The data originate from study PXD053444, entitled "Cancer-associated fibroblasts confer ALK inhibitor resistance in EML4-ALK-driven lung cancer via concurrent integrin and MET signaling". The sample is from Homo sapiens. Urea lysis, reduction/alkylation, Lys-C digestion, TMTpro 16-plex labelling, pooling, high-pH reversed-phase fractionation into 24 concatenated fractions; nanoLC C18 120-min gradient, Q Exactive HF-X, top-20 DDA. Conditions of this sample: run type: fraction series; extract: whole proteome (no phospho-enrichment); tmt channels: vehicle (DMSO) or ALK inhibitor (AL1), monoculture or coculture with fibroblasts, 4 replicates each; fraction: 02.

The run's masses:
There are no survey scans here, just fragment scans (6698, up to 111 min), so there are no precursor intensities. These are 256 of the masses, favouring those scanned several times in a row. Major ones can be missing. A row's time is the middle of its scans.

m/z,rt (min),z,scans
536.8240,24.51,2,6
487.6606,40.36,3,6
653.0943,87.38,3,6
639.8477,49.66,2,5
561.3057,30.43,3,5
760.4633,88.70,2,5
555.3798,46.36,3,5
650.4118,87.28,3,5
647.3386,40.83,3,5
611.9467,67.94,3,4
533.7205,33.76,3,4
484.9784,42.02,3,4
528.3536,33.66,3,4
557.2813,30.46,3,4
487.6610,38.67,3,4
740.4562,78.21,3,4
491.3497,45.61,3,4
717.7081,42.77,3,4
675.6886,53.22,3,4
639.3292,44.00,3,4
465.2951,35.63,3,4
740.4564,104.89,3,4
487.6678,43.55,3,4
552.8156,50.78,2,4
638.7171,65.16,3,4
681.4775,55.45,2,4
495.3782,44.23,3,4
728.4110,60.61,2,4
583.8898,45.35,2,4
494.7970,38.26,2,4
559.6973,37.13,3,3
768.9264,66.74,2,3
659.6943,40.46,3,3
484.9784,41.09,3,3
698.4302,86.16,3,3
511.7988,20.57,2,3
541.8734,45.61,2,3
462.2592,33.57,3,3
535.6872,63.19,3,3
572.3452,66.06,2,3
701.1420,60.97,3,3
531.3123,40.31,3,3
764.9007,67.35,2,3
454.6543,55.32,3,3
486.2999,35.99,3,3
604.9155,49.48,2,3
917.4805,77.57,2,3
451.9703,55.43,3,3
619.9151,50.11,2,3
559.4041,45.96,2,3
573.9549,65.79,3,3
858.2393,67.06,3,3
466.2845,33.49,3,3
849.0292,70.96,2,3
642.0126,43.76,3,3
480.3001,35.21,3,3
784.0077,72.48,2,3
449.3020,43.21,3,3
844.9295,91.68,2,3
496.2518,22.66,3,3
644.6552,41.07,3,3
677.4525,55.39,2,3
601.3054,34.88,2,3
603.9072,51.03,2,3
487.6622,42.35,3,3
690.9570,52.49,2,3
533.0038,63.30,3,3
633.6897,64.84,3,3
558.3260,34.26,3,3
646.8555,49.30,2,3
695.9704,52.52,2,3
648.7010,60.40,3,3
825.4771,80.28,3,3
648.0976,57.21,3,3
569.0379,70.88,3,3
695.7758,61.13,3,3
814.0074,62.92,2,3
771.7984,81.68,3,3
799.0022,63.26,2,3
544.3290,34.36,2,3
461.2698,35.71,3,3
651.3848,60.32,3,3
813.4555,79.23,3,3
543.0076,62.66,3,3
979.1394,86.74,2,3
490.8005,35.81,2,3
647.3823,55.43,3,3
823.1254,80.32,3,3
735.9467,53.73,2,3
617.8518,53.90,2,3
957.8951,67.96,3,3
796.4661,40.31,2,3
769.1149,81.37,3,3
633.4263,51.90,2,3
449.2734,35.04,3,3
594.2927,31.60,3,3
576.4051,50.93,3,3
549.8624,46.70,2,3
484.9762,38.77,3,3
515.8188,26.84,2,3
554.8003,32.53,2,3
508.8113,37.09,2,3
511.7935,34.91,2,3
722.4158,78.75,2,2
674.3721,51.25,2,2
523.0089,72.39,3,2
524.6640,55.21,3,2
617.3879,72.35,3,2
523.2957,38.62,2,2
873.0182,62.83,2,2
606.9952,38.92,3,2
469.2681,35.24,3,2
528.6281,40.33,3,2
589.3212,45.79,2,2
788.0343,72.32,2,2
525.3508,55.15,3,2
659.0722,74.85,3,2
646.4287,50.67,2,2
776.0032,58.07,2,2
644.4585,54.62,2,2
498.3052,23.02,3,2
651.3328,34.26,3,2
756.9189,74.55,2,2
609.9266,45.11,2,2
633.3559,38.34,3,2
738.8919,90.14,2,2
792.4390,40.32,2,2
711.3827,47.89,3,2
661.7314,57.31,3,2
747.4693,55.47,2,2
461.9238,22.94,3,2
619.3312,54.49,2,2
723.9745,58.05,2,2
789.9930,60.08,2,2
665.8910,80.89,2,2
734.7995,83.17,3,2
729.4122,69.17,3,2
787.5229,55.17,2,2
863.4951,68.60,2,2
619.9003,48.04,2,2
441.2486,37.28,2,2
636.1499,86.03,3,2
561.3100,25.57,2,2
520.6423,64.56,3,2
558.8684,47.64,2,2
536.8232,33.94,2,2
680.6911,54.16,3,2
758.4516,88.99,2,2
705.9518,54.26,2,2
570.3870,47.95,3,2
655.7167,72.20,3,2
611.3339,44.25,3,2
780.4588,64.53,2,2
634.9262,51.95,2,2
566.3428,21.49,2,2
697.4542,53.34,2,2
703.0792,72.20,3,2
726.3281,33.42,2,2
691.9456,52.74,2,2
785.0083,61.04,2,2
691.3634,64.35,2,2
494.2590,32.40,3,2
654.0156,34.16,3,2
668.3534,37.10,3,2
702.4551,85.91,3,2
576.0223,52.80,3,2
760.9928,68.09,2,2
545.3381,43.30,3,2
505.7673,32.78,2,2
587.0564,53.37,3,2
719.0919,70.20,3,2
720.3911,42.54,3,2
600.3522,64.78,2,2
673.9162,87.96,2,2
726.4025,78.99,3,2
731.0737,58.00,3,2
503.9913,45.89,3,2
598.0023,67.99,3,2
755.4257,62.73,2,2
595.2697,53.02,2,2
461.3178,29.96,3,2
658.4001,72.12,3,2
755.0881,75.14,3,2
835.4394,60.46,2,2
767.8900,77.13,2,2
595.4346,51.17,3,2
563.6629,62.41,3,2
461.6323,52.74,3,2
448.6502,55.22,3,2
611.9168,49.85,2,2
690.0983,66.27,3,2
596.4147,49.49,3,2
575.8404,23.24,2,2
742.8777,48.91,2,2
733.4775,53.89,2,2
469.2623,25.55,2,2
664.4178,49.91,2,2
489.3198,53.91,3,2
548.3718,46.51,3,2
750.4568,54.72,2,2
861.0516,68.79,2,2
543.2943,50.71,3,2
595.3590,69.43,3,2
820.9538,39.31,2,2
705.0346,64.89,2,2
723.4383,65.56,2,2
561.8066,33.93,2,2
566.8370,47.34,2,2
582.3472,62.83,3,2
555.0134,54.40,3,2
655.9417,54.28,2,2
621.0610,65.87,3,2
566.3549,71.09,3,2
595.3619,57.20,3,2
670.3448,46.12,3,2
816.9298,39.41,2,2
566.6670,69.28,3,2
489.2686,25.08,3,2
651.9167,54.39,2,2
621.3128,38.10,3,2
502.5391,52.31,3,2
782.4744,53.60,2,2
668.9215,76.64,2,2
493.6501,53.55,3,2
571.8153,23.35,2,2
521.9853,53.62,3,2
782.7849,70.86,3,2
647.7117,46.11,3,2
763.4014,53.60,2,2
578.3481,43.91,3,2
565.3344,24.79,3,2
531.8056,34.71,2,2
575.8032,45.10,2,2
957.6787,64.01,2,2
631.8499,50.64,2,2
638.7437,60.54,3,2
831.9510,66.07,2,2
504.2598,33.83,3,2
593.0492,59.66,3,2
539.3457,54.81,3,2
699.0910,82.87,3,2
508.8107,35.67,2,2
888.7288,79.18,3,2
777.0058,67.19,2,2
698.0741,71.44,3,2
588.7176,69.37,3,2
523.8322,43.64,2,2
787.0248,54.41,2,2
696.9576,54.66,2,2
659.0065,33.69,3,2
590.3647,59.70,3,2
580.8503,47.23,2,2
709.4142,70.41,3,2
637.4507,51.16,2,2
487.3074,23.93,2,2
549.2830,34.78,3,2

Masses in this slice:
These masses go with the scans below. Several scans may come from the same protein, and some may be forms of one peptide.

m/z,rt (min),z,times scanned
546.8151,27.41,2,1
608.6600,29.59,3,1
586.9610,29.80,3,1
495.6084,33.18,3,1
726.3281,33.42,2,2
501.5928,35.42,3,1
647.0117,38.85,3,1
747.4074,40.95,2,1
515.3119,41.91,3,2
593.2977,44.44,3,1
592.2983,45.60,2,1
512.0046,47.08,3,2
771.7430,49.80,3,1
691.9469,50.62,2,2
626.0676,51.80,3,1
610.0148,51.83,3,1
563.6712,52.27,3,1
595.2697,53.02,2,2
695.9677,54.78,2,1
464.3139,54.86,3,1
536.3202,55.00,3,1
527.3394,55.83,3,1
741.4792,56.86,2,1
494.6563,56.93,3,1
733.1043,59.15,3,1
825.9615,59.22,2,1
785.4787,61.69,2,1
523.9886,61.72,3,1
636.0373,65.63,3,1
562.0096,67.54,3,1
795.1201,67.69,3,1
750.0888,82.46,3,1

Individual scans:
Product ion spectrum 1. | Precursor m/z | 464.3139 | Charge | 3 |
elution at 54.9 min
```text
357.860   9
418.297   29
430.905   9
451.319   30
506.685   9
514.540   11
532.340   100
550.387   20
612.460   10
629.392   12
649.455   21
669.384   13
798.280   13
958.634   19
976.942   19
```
Best hit: [+304.2071]-LNPIVVK[+304.2071], probability 0.99
Peak assignments: b1 at 418.297, y1 at 451.319, b2 at 532.340, y2 at 550.387, b3 at 629.392, y3 at 649.455

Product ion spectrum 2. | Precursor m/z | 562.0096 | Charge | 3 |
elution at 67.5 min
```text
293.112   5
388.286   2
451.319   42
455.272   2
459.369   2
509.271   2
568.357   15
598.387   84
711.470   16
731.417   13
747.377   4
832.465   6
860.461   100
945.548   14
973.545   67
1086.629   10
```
Best hit: [+304.2071]-VQAC[+57.0215]PILFK[+304.2071], probability 0.75; or something unlisted, probability 0.25
Peak assignments: y1 at 451.319, y2 at 598.387, y3 at 711.470, a5 at 832.465, b5 at 860.461, a6 at 945.548, b6 at 973.545, b7 at 1086.629

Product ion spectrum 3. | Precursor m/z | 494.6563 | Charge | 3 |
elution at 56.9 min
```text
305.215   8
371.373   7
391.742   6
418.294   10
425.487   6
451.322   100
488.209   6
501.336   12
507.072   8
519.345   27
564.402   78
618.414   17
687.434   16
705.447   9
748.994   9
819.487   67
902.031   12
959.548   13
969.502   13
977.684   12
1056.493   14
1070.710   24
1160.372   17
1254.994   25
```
Best hit: [+304.2071]-LTVSNVLK[+304.2071], probability 0.99
Peak assignments: tag ion at 305.215, b1 at 418.294, y1 at 451.322, b2-18 at 501.336, b2 at 519.345, y2 at 564.402, b3 at 618.414, b4-18 at 687.434, b4 at 705.447, b5 at 819.487

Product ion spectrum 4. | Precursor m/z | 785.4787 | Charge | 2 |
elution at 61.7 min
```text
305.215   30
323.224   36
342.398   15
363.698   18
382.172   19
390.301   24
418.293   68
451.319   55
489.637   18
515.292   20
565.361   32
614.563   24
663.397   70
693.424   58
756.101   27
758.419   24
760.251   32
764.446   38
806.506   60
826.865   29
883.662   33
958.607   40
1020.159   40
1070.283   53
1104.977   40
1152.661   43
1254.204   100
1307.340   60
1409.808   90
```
Best hit: [+304.2071]-LFQITPDK[+304.2071], probability 0.99
Peak assignments: tag ion at 305.215, a1 at 390.301, b1 at 418.293, y1 at 451.319, b2 at 565.361, y3 at 663.397, b3 at 693.424, y4 at 764.446, b4 at 806.506, y7 at 1152.661

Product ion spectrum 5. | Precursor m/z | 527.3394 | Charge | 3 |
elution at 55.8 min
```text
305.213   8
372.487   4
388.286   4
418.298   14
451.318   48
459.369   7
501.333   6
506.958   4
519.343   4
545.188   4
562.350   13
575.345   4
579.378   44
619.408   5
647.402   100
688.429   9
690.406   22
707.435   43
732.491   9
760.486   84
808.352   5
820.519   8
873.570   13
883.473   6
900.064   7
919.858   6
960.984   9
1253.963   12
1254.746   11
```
Best hit: [+304.2071]-LTQIIQQK[+304.2071], probability 0.99
Peak assignments: tag ion at 305.213, b1 at 418.298, y1 at 451.318, b2-18 at 501.333, b2 at 519.343, y2-17 at 562.350, y2 at 579.378, a3 at 619.408, b3 at 647.402, y3-17 at 690.406, y3 at 707.435, a4 at 732.491, b4 at 760.486, y4 at 820.519, b5 at 873.570

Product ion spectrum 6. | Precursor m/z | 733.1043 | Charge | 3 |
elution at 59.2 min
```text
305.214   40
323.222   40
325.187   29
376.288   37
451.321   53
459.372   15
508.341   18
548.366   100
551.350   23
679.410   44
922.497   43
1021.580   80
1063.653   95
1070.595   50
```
Best hit: [+304.2071]-VFQNEVLGTLQRGK[+304.2071], probability 0.99
Peak assignments: tag ion at 305.214, a1 at 376.288, y1 at 451.321, y2 at 508.341, b2 at 551.350, b3 at 679.410, b5 at 922.497, y7 at 1063.653

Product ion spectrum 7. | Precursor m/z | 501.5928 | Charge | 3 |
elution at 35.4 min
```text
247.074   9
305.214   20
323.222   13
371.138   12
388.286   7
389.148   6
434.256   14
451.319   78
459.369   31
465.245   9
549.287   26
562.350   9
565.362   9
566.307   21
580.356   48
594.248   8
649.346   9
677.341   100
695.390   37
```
Best hit: [+304.2071]-EDQMDEK[+304.2071], probability 0.99
Peak assignments: int MD at 247.074, tag ion at 305.214, b1 at 434.256, y1 at 451.319, b2 at 549.287, y2-18 at 562.350, y2 at 580.356, a3 at 649.346, b3 at 677.341, y3 at 695.390

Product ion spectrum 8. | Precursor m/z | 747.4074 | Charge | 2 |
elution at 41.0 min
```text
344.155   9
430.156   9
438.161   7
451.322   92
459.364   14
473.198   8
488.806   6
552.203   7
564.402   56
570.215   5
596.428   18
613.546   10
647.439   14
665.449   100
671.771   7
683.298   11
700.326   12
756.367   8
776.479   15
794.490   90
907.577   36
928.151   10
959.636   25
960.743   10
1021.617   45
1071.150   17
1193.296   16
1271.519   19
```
Best hit: SAGQENLETLK[+304.2071], probability 0.99
Peak assignments: b4 at 344.155, y1 at 451.322, b5 at 473.198, y2 at 564.402, b6-17 at 570.215, y3-18 at 647.439, y3 at 665.449, b7-17 at 683.298, b7 at 700.326, y4-18 at 776.479, y4 at 794.490, y5 at 907.577, y6 at 1021.617

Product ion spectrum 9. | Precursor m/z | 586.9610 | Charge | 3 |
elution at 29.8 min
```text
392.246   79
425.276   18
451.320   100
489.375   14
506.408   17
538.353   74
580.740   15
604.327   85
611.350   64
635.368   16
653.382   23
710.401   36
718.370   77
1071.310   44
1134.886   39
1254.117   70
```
Best hit: [+304.2071]-SPDNEDSGDSK[+304.2071], probability 0.99
Peak assignments: b1 at 392.246, y1 at 451.320, y2 at 538.353, b3 at 604.327, y3-18 at 635.368, y3 at 653.382, y4 at 710.401, b4 at 718.370

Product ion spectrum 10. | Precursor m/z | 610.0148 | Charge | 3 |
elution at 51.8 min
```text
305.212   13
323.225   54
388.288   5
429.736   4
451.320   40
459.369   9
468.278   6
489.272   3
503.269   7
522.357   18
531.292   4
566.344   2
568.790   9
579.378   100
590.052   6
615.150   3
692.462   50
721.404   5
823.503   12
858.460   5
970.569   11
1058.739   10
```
Best hit: [+304.2071]-HSTLDFMLGAK[+304.2071], probability 0.99
Peak assignments: tag ion at 305.212, b5^2+ at 429.736, y1 at 451.320, b6^2+ at 503.269, y2 at 522.357, b7^2+ at 568.790, y3 at 579.378, y4 at 692.462, y5 at 823.503, b5 at 858.460, y6 at 970.569

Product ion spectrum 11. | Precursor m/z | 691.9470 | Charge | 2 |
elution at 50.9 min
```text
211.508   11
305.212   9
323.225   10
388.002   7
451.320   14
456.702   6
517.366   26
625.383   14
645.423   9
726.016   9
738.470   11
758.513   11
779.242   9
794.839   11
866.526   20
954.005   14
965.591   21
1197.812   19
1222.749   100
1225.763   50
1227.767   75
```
Best hit: [+304.2071]-LVQLSSK[+304.2071], probability 0.99
Peak assignments: tag ion at 305.212, y1 at 451.320, b2 at 517.366, y3 at 625.383, b3 at 645.423, y4 at 738.470, b4 at 758.513, y5 at 866.526, y6 at 965.591

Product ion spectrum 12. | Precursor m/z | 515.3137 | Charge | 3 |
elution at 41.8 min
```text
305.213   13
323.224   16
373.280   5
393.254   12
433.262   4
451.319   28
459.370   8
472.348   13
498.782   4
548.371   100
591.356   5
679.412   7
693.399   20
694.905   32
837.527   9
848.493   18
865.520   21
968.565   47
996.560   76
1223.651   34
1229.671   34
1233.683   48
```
Best hit: [+304.2071]-RFVSAMPK[+304.2071], probability 0.90
Peak assignments: tag ion at 305.213, b5^2+ at 433.262, y1 at 451.319, b6^2+ at 498.782, y2 at 548.371, b2-17 at 591.356, y3 at 679.412, a5 at 837.527, b5-17 at 848.493, b5 at 865.520, a6 at 968.565, b6 at 996.560

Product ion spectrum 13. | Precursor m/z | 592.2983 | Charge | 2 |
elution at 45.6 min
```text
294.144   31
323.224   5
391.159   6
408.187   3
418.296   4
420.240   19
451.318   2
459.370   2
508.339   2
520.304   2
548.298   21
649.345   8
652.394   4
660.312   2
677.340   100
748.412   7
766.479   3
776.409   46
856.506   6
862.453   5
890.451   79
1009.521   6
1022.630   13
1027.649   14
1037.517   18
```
Best hit: [+304.2071]-DQEVNFQ, probability 0.99
Peak assignments: y2 at 294.144, y3-17 at 391.159, y3 at 408.187, b1 at 420.240, a2 at 520.304, b2 at 548.298, a3 at 649.345, b3-17 at 660.312, b3 at 677.340, a4 at 748.412, b4 at 776.409, a5 at 862.453, b5 at 890.451, a6 at 1009.521, b6 at 1037.517

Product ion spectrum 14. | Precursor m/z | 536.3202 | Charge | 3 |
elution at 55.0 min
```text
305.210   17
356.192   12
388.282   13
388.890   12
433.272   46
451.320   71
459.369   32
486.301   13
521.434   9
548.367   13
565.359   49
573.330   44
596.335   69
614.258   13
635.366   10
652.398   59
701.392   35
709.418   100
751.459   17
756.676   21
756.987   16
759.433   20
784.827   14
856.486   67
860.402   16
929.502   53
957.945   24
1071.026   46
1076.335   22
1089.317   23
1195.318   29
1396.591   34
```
Best hit: [+304.2071]-QYLFVSNK[+304.2071], probability 0.99
Peak assignments: b1 at 433.272, y1 at 451.320, y2 at 565.359, b2 at 596.335, y3-17 at 635.366, y3 at 652.398, b3 at 709.418, y4 at 751.459, b4 at 856.486

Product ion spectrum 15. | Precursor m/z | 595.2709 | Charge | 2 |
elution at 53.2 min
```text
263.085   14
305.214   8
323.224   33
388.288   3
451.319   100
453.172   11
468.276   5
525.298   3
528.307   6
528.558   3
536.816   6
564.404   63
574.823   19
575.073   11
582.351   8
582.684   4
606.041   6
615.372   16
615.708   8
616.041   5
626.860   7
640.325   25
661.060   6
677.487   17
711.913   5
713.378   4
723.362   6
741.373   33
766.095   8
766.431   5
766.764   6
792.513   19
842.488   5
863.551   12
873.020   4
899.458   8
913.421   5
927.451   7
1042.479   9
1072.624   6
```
Best hit: [+304.2071]-YGDTWDE, probability 0.98
Peak assignments: y2 at 263.085, tag ion at 305.214, b1 at 468.276, b2 at 525.298, b3 at 640.325, a4 at 713.378, b4-18 at 723.362, b4 at 741.373, a5 at 899.458, b5 at 927.451, b6 at 1042.479

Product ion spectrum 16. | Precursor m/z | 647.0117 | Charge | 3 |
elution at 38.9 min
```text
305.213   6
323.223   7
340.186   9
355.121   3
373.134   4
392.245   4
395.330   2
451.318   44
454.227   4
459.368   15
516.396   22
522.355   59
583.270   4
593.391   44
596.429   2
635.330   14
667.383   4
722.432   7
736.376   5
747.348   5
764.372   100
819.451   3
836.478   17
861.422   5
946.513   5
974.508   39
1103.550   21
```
Best hit: [+304.2071]-SENEPIENEAAK[+304.2071], probability 0.99
Peak assignments: tag ion at 305.213, int EPI at 340.186, int ENE-18 at 355.121, int ENE at 373.134, b1 at 392.245, y1 at 451.318, int NEPI at 454.227, y2 at 522.355, int PIENE at 583.270, y3 at 593.391, b3 at 635.330, y4 at 722.432, a4 at 736.376, b4-17 at 747.348, b4 at 764.372, y5-17 at 819.451, y5 at 836.478, b5 at 861.422, a6 at 946.513, b6 at 974.508, b7 at 1103.550

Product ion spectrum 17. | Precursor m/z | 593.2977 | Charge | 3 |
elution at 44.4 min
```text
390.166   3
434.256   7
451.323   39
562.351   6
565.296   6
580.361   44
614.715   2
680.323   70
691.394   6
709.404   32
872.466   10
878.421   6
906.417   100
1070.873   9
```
Best hit: [+304.2071]-EMDPEYEEK[+304.2071], probability 0.99
Peak assignments: int PEY at 390.166, b1 at 434.256, y1 at 451.323, y2-18 at 562.351, b2 at 565.296, y2 at 580.361, b3 at 680.323, y3-18 at 691.394, y3 at 709.404, y4 at 872.466, a5 at 878.421, b5 at 906.417

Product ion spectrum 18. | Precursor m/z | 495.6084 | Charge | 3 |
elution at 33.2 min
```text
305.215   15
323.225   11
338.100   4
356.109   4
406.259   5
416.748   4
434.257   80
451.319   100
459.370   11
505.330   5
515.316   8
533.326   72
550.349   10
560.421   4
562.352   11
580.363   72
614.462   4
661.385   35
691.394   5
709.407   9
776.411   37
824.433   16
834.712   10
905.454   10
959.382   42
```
Best hit: [+304.2071]-EVQDEEK[+304.2071], probability 0.99
Peak assignments: tag ion at 305.215, a1 at 406.259, b1 at 434.257, y1 at 451.319, a2 at 505.330, b2-18 at 515.316, b2 at 533.326, y2-18 at 562.352, y2 at 580.363, b3 at 661.385, y3-18 at 691.394, y3 at 709.407, b4 at 776.411, y4 at 824.433, b5 at 905.454

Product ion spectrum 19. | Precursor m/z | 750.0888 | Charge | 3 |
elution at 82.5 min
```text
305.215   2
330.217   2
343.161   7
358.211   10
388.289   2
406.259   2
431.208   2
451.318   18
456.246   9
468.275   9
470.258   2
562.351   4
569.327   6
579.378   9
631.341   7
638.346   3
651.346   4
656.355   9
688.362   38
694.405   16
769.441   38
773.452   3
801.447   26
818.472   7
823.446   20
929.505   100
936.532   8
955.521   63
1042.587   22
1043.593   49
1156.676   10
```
Best hit: [+304.2071]-TYSLWPFLLEDQK[+304.2071], probability 0.99
Peak assignments: tag ion at 305.215, int PFL at 358.211, b1 at 406.259, int WPF at 431.208, y1 at 451.318, y2-17 at 562.351, b2 at 569.327, y2 at 579.378, b3-18 at 638.346, b3 at 656.355, y3 at 694.405, b4 at 769.441, y4 at 823.446, y5 at 936.532, b5 at 955.521

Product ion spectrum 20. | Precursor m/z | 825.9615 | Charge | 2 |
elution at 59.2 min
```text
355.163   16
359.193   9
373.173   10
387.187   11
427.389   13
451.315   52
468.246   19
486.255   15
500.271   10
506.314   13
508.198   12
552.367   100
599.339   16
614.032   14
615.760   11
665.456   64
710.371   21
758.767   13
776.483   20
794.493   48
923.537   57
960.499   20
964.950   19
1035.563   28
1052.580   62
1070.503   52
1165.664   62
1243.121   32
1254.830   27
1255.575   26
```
Best hit: VGTDLLEEEITK[+304.2071], probability 0.99
Peak assignments: b4-18 at 355.163, b4 at 373.173, int GTDL at 387.187, y1 at 451.315, b5-18 at 468.246, b5 at 486.255, y2 at 552.367, b6 at 599.339, y3 at 665.456, b7-18 at 710.371, y4-18 at 776.483, y4 at 794.493, y5 at 923.537, y6 at 1052.580, y7 at 1165.664

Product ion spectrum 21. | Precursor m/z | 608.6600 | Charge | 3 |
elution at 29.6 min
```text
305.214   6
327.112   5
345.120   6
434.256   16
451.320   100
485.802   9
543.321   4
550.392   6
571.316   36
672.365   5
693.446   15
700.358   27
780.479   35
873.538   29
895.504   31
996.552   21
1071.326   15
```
Best hit: [+304.2071]-EHEQTDSEIK[+304.2071], probability 0.99
Peak assignments: tag ion at 305.214, b1 at 434.256, y1 at 451.320, a2 at 543.321, b2 at 571.316, a3 at 672.365, y3 at 693.446, b3 at 700.358, y4 at 780.479, y5 at 895.504, y6 at 996.552

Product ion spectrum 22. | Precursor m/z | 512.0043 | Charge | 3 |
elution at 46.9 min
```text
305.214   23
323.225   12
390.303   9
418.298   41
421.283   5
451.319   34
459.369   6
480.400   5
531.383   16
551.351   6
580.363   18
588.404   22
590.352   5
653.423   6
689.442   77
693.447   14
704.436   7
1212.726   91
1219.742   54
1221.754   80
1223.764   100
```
Best hit: [+304.2071]-ILGPRLEK[+304.2071], probability 0.99
Peak assignments: tag ion at 305.214, a1 at 390.303, b1 at 418.298, b5^2+ at 421.283, y1 at 451.319, b2 at 531.383, y2 at 580.363, b3 at 588.404, y3 at 693.447

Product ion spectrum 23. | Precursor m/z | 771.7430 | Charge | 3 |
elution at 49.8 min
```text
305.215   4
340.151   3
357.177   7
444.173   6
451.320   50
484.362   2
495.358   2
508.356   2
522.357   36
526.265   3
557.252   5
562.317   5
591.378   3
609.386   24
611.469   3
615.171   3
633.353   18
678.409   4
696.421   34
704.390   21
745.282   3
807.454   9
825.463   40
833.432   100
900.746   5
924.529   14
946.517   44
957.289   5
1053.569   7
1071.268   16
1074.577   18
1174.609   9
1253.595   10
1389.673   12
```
Best hit: [+304.2071]-AGEAAELQDAEVESSAK[+304.2071], probability 0.99
Peak assignments: tag ion at 305.215, int LQD at 357.177, int QDAE at 444.173, y1 at 451.320, y2 at 522.357, b3 at 562.317, y3-18 at 591.378, y3 at 609.386, b4 at 633.353, y4-18 at 678.409, y4 at 696.421, b5 at 704.390, y5-18 at 807.454, y5 at 825.463, b6 at 833.432, y6 at 924.529, b7 at 946.517, y7 at 1053.569, b8 at 1074.577, b11 at 1389.673

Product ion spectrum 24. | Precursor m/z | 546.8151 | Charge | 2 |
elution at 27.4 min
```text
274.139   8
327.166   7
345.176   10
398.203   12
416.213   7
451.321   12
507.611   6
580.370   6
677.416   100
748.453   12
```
Best hit: SSVAAPEK[+304.2071], probability 0.99
Peak assignments: b3 at 274.139, b4-18 at 327.166, b4 at 345.176, b5-18 at 398.203, b5 at 416.213, y1 at 451.321, y2 at 580.370, y3 at 677.416, y4 at 748.453

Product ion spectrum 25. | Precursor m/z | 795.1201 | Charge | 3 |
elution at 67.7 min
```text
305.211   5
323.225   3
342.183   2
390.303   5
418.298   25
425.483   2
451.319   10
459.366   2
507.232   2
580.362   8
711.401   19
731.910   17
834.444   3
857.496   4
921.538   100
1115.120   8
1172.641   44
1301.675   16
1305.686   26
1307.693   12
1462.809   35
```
Best hit: [+304.2071]-LWGGRFVGAVDPIMEK[+304.2071], probability 0.90
Peak assignments: tag ion at 305.211, int PIM at 342.183, a1 at 390.303, b1 at 418.298, y1 at 451.319, y2 at 580.362, y3 at 711.401, b11^2+ at 731.910, b5-17 at 857.496, y5 at 921.538, b11 at 1462.809

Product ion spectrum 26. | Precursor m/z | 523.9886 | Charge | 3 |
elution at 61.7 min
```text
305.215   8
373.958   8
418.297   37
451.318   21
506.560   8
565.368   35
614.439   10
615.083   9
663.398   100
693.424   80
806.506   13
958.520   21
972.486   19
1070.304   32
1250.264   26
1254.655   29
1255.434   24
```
The same neutral mass as scan 4, in a different charge state and at about the same time. Recurring here: that scan's b1, b2, b3, b4, y1 and y3.
Best hit: [+304.2071]-LFQITPDK[+304.2071], probability 0.99
Peak assignments: tag ion at 305.215, b1 at 418.297, y1 at 451.318, b2 at 565.368, y3 at 663.398, b3 at 693.424, b4 at 806.506

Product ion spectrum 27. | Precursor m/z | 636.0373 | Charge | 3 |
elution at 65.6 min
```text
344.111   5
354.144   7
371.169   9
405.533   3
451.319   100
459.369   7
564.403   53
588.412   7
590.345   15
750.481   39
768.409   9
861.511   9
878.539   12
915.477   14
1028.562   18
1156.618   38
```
Best hit: NQQLQRFIQWLK[+304.2071], probability 0.99
Peak assignments: b3-17 at 354.144, b3 at 371.169, y1 at 451.319, y2 at 564.403, y3 at 750.481, b6 at 768.409, y4-17 at 861.511, y4 at 878.539, b7 at 915.477, b8 at 1028.562, b9 at 1156.618

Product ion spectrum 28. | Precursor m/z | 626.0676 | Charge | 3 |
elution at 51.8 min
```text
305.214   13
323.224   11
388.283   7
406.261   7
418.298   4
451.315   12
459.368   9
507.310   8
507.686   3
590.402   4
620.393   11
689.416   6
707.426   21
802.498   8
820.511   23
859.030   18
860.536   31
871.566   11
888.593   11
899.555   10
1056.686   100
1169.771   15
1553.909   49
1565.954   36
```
Best hit: [+304.2071]-TTLSLPAPAIRK[+304.2071], probability 0.99
Peak assignments: tag ion at 305.214, b1 at 406.261, y1 at 451.315, b2 at 507.310, b3 at 620.393, b4-18 at 689.416, b4 at 707.426, b5-18 at 802.498, b5 at 820.511, y5-17 at 871.566, y5 at 888.593, b6-18 at 899.555, y7 at 1056.686, y8 at 1169.771

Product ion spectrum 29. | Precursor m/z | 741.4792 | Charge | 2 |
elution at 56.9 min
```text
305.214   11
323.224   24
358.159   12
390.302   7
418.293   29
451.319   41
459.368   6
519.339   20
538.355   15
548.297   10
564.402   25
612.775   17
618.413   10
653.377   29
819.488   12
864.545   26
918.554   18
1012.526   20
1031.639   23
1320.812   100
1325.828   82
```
Same neutral mass as scan 3, at another charge and at about the same time. Shared peaks include scan 3's b1, b2, b3, b5, y1 and y2.
Best hit: [+304.2071]-LTVSNVLK[+304.2071], probability 0.99
Peak assignments: tag ion at 305.214, a1 at 390.302, b1 at 418.293, y1 at 451.319, b2 at 519.339, y2 at 564.402, b3 at 618.413, b5 at 819.488, y5 at 864.545, b6 at 918.554, b7 at 1031.639

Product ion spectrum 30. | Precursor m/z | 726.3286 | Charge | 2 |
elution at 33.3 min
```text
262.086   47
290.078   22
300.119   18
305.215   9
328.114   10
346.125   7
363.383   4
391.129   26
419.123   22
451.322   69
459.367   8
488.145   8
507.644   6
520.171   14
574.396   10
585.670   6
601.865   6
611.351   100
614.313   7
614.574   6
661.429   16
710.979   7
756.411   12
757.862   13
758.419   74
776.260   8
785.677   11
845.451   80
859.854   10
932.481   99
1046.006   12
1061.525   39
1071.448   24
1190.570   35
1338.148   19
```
Best hit: TC[+57.0215]EESSFC[+57.0215]K[+304.2071], probability 0.99
Peak assignments: b2 at 262.086, int C[+57.0215]E at 290.078, tag ion at 305.215, int EES-18 at 328.114, int EES at 346.125, b3 at 391.129, int C[+57.0215]EE at 419.123, y1 at 451.322, b4 at 520.171, y2 at 611.351, y3 at 758.419, y4 at 845.451, y5 at 932.481, y6 at 1061.525, y7 at 1190.570

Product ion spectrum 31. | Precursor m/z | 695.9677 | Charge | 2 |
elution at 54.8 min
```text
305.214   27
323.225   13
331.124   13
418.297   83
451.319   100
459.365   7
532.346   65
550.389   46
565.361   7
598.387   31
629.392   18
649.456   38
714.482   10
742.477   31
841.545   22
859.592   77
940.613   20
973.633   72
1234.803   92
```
The same neutral mass as scan 1, in a different charge state and at about the same time. Recurring here: that scan's b1, b2, b3, y1, y2 and y3.
Best hit: [+304.2071]-LNPIVVK[+304.2071], probability 0.99
Peak assignments: tag ion at 305.214, b1 at 418.297, y1 at 451.319, b2 at 532.346, y2 at 550.389, b3 at 629.392, y3 at 649.456, a4 at 714.482, b4 at 742.477, b5 at 841.545, y5 at 859.592, b6 at 940.613, y6 at 973.633

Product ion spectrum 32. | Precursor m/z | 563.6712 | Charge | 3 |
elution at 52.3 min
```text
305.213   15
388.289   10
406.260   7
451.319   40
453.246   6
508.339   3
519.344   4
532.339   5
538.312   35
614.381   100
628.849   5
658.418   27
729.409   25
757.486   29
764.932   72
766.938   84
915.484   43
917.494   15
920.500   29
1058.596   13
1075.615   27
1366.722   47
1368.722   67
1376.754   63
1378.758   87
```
Best hit: [+304.2071]-TLRVWDYK[+304.2071], probability 0.99
Peak assignments: tag ion at 305.213, b1 at 406.260, y1 at 451.319, b2 at 519.344, b6^2+ at 538.312, y2 at 614.381, b3-17 at 658.418, y3 at 729.409, b4-17 at 757.486, y4 at 915.484, b6-17 at 1058.596, b6 at 1075.615

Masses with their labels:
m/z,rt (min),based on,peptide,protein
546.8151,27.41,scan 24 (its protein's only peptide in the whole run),SSVAAPEK[+304.2071],SCAF11 (rests on one peptide)
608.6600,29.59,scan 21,[+304.2071]-EHEQTDSEIK[+304.2071],TRIP11
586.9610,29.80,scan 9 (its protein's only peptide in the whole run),[+304.2071]-SPDNEDSGDSK[+304.2071],GOLPH3L (rests on one peptide)
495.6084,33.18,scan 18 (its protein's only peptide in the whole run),[+304.2071]-EVQDEEK[+304.2071],NQO1 (rests on one peptide)
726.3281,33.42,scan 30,TC[+57.0215]EESSFC[+57.0215]K[+304.2071],GANAB
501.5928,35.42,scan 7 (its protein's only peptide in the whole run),[+304.2071]-EDQMDEK[+304.2071],PIGK (rests on one peptide)
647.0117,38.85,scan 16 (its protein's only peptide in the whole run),[+304.2071]-SENEPIENEAAK[+304.2071],SUCLG2 (rests on one peptide)
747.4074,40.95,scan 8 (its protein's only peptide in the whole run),SAGQENLETLK[+304.2071],NES (rests on one peptide)
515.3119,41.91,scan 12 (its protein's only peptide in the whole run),[+304.2071]-RFVSAMPK[+304.2071],GAPVD1 (rests on one peptide)
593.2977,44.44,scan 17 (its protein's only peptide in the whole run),[+304.2071]-EMDPEYEEK[+304.2071],SMARCA1 (rests on one peptide)
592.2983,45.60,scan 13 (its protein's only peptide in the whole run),[+304.2071]-DQEVNFQ,S100A6 (rests on one peptide)
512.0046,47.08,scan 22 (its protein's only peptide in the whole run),[+304.2071]-ILGPRLEK[+304.2071],TXN2 (rests on one peptide)
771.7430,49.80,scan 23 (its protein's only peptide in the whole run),[+304.2071]-AGEAAELQDAEVESSAK[+304.2071],OGFR (rests on one peptide)
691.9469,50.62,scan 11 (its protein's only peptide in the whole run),[+304.2071]-LVQLSSK[+304.2071],EPS8L2 (rests on one peptide)
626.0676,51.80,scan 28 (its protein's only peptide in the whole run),[+304.2071]-TTLSLPAPAIRK[+304.2071],PLPP3 (rests on one peptide)
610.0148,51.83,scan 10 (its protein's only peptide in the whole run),[+304.2071]-HSTLDFMLGAK[+304.2071],SMS (rests on one peptide)
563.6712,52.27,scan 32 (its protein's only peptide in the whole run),[+304.2071]-TLRVWDYK[+304.2071],PAFAH1B1 (rests on one peptide)
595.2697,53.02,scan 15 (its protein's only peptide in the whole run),[+304.2071]-YGDTWDE,OCIAD1 (rests on one peptide)
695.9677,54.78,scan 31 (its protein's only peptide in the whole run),[+304.2071]-LNPIVVK[+304.2071],SYMPK (rests on one peptide)
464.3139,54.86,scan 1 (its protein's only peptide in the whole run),[+304.2071]-LNPIVVK[+304.2071],SYMPK (rests on one peptide)
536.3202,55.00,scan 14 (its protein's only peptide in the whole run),[+304.2071]-QYLFVSNK[+304.2071],COG3 (rests on one peptide)
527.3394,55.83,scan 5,[+304.2071]-LTQIIQQK[+304.2071],TRIP11
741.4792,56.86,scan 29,[+304.2071]-LTVSNVLK[+304.2071],TFRC
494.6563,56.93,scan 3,[+304.2071]-LTVSNVLK[+304.2071],TFRC
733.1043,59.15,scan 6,[+304.2071]-VFQNEVLGTLQRGK[+304.2071],EIF2B5
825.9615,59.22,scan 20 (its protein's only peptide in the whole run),VGTDLLEEEITK[+304.2071],EEF1D (rests on one peptide)
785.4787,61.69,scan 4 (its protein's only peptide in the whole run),[+304.2071]-LFQITPDK[+304.2071],UTP4 (rests on one peptide)
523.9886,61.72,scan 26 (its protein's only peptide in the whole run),[+304.2071]-LFQITPDK[+304.2071],UTP4 (rests on one peptide)
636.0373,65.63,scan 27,NQQLQRFIQWLK[+304.2071],EIF2B5
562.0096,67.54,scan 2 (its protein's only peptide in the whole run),[+304.2071]-VQAC[+57.0215]PILFK[+304.2071] (uncertain),"S1PR3, if the peptide is right (rests on one peptide)"
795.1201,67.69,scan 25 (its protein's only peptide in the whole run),[+304.2071]-LWGGRFVGAVDPIMEK[+304.2071],ASL (rests on one peptide)
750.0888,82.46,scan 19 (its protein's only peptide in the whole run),[+304.2071]-TYSLWPFLLEDQK[+304.2071],MTMR6 (rests on one peptide)

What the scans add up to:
- Scans 5 and 21: 2 peptides of Thyroid receptor-interacting protein 11 (TRIP11, Q15643). These scans cover residues 1057-1064 and 1387-1396 of its 1979 residues.
- Scans 6 and 27: 2 peptides of Translation initiation factor eIF2B subunit epsilon (EIF2B5, Q13144). These scans cover residues 552-565 and 700-711 of its 721 residues.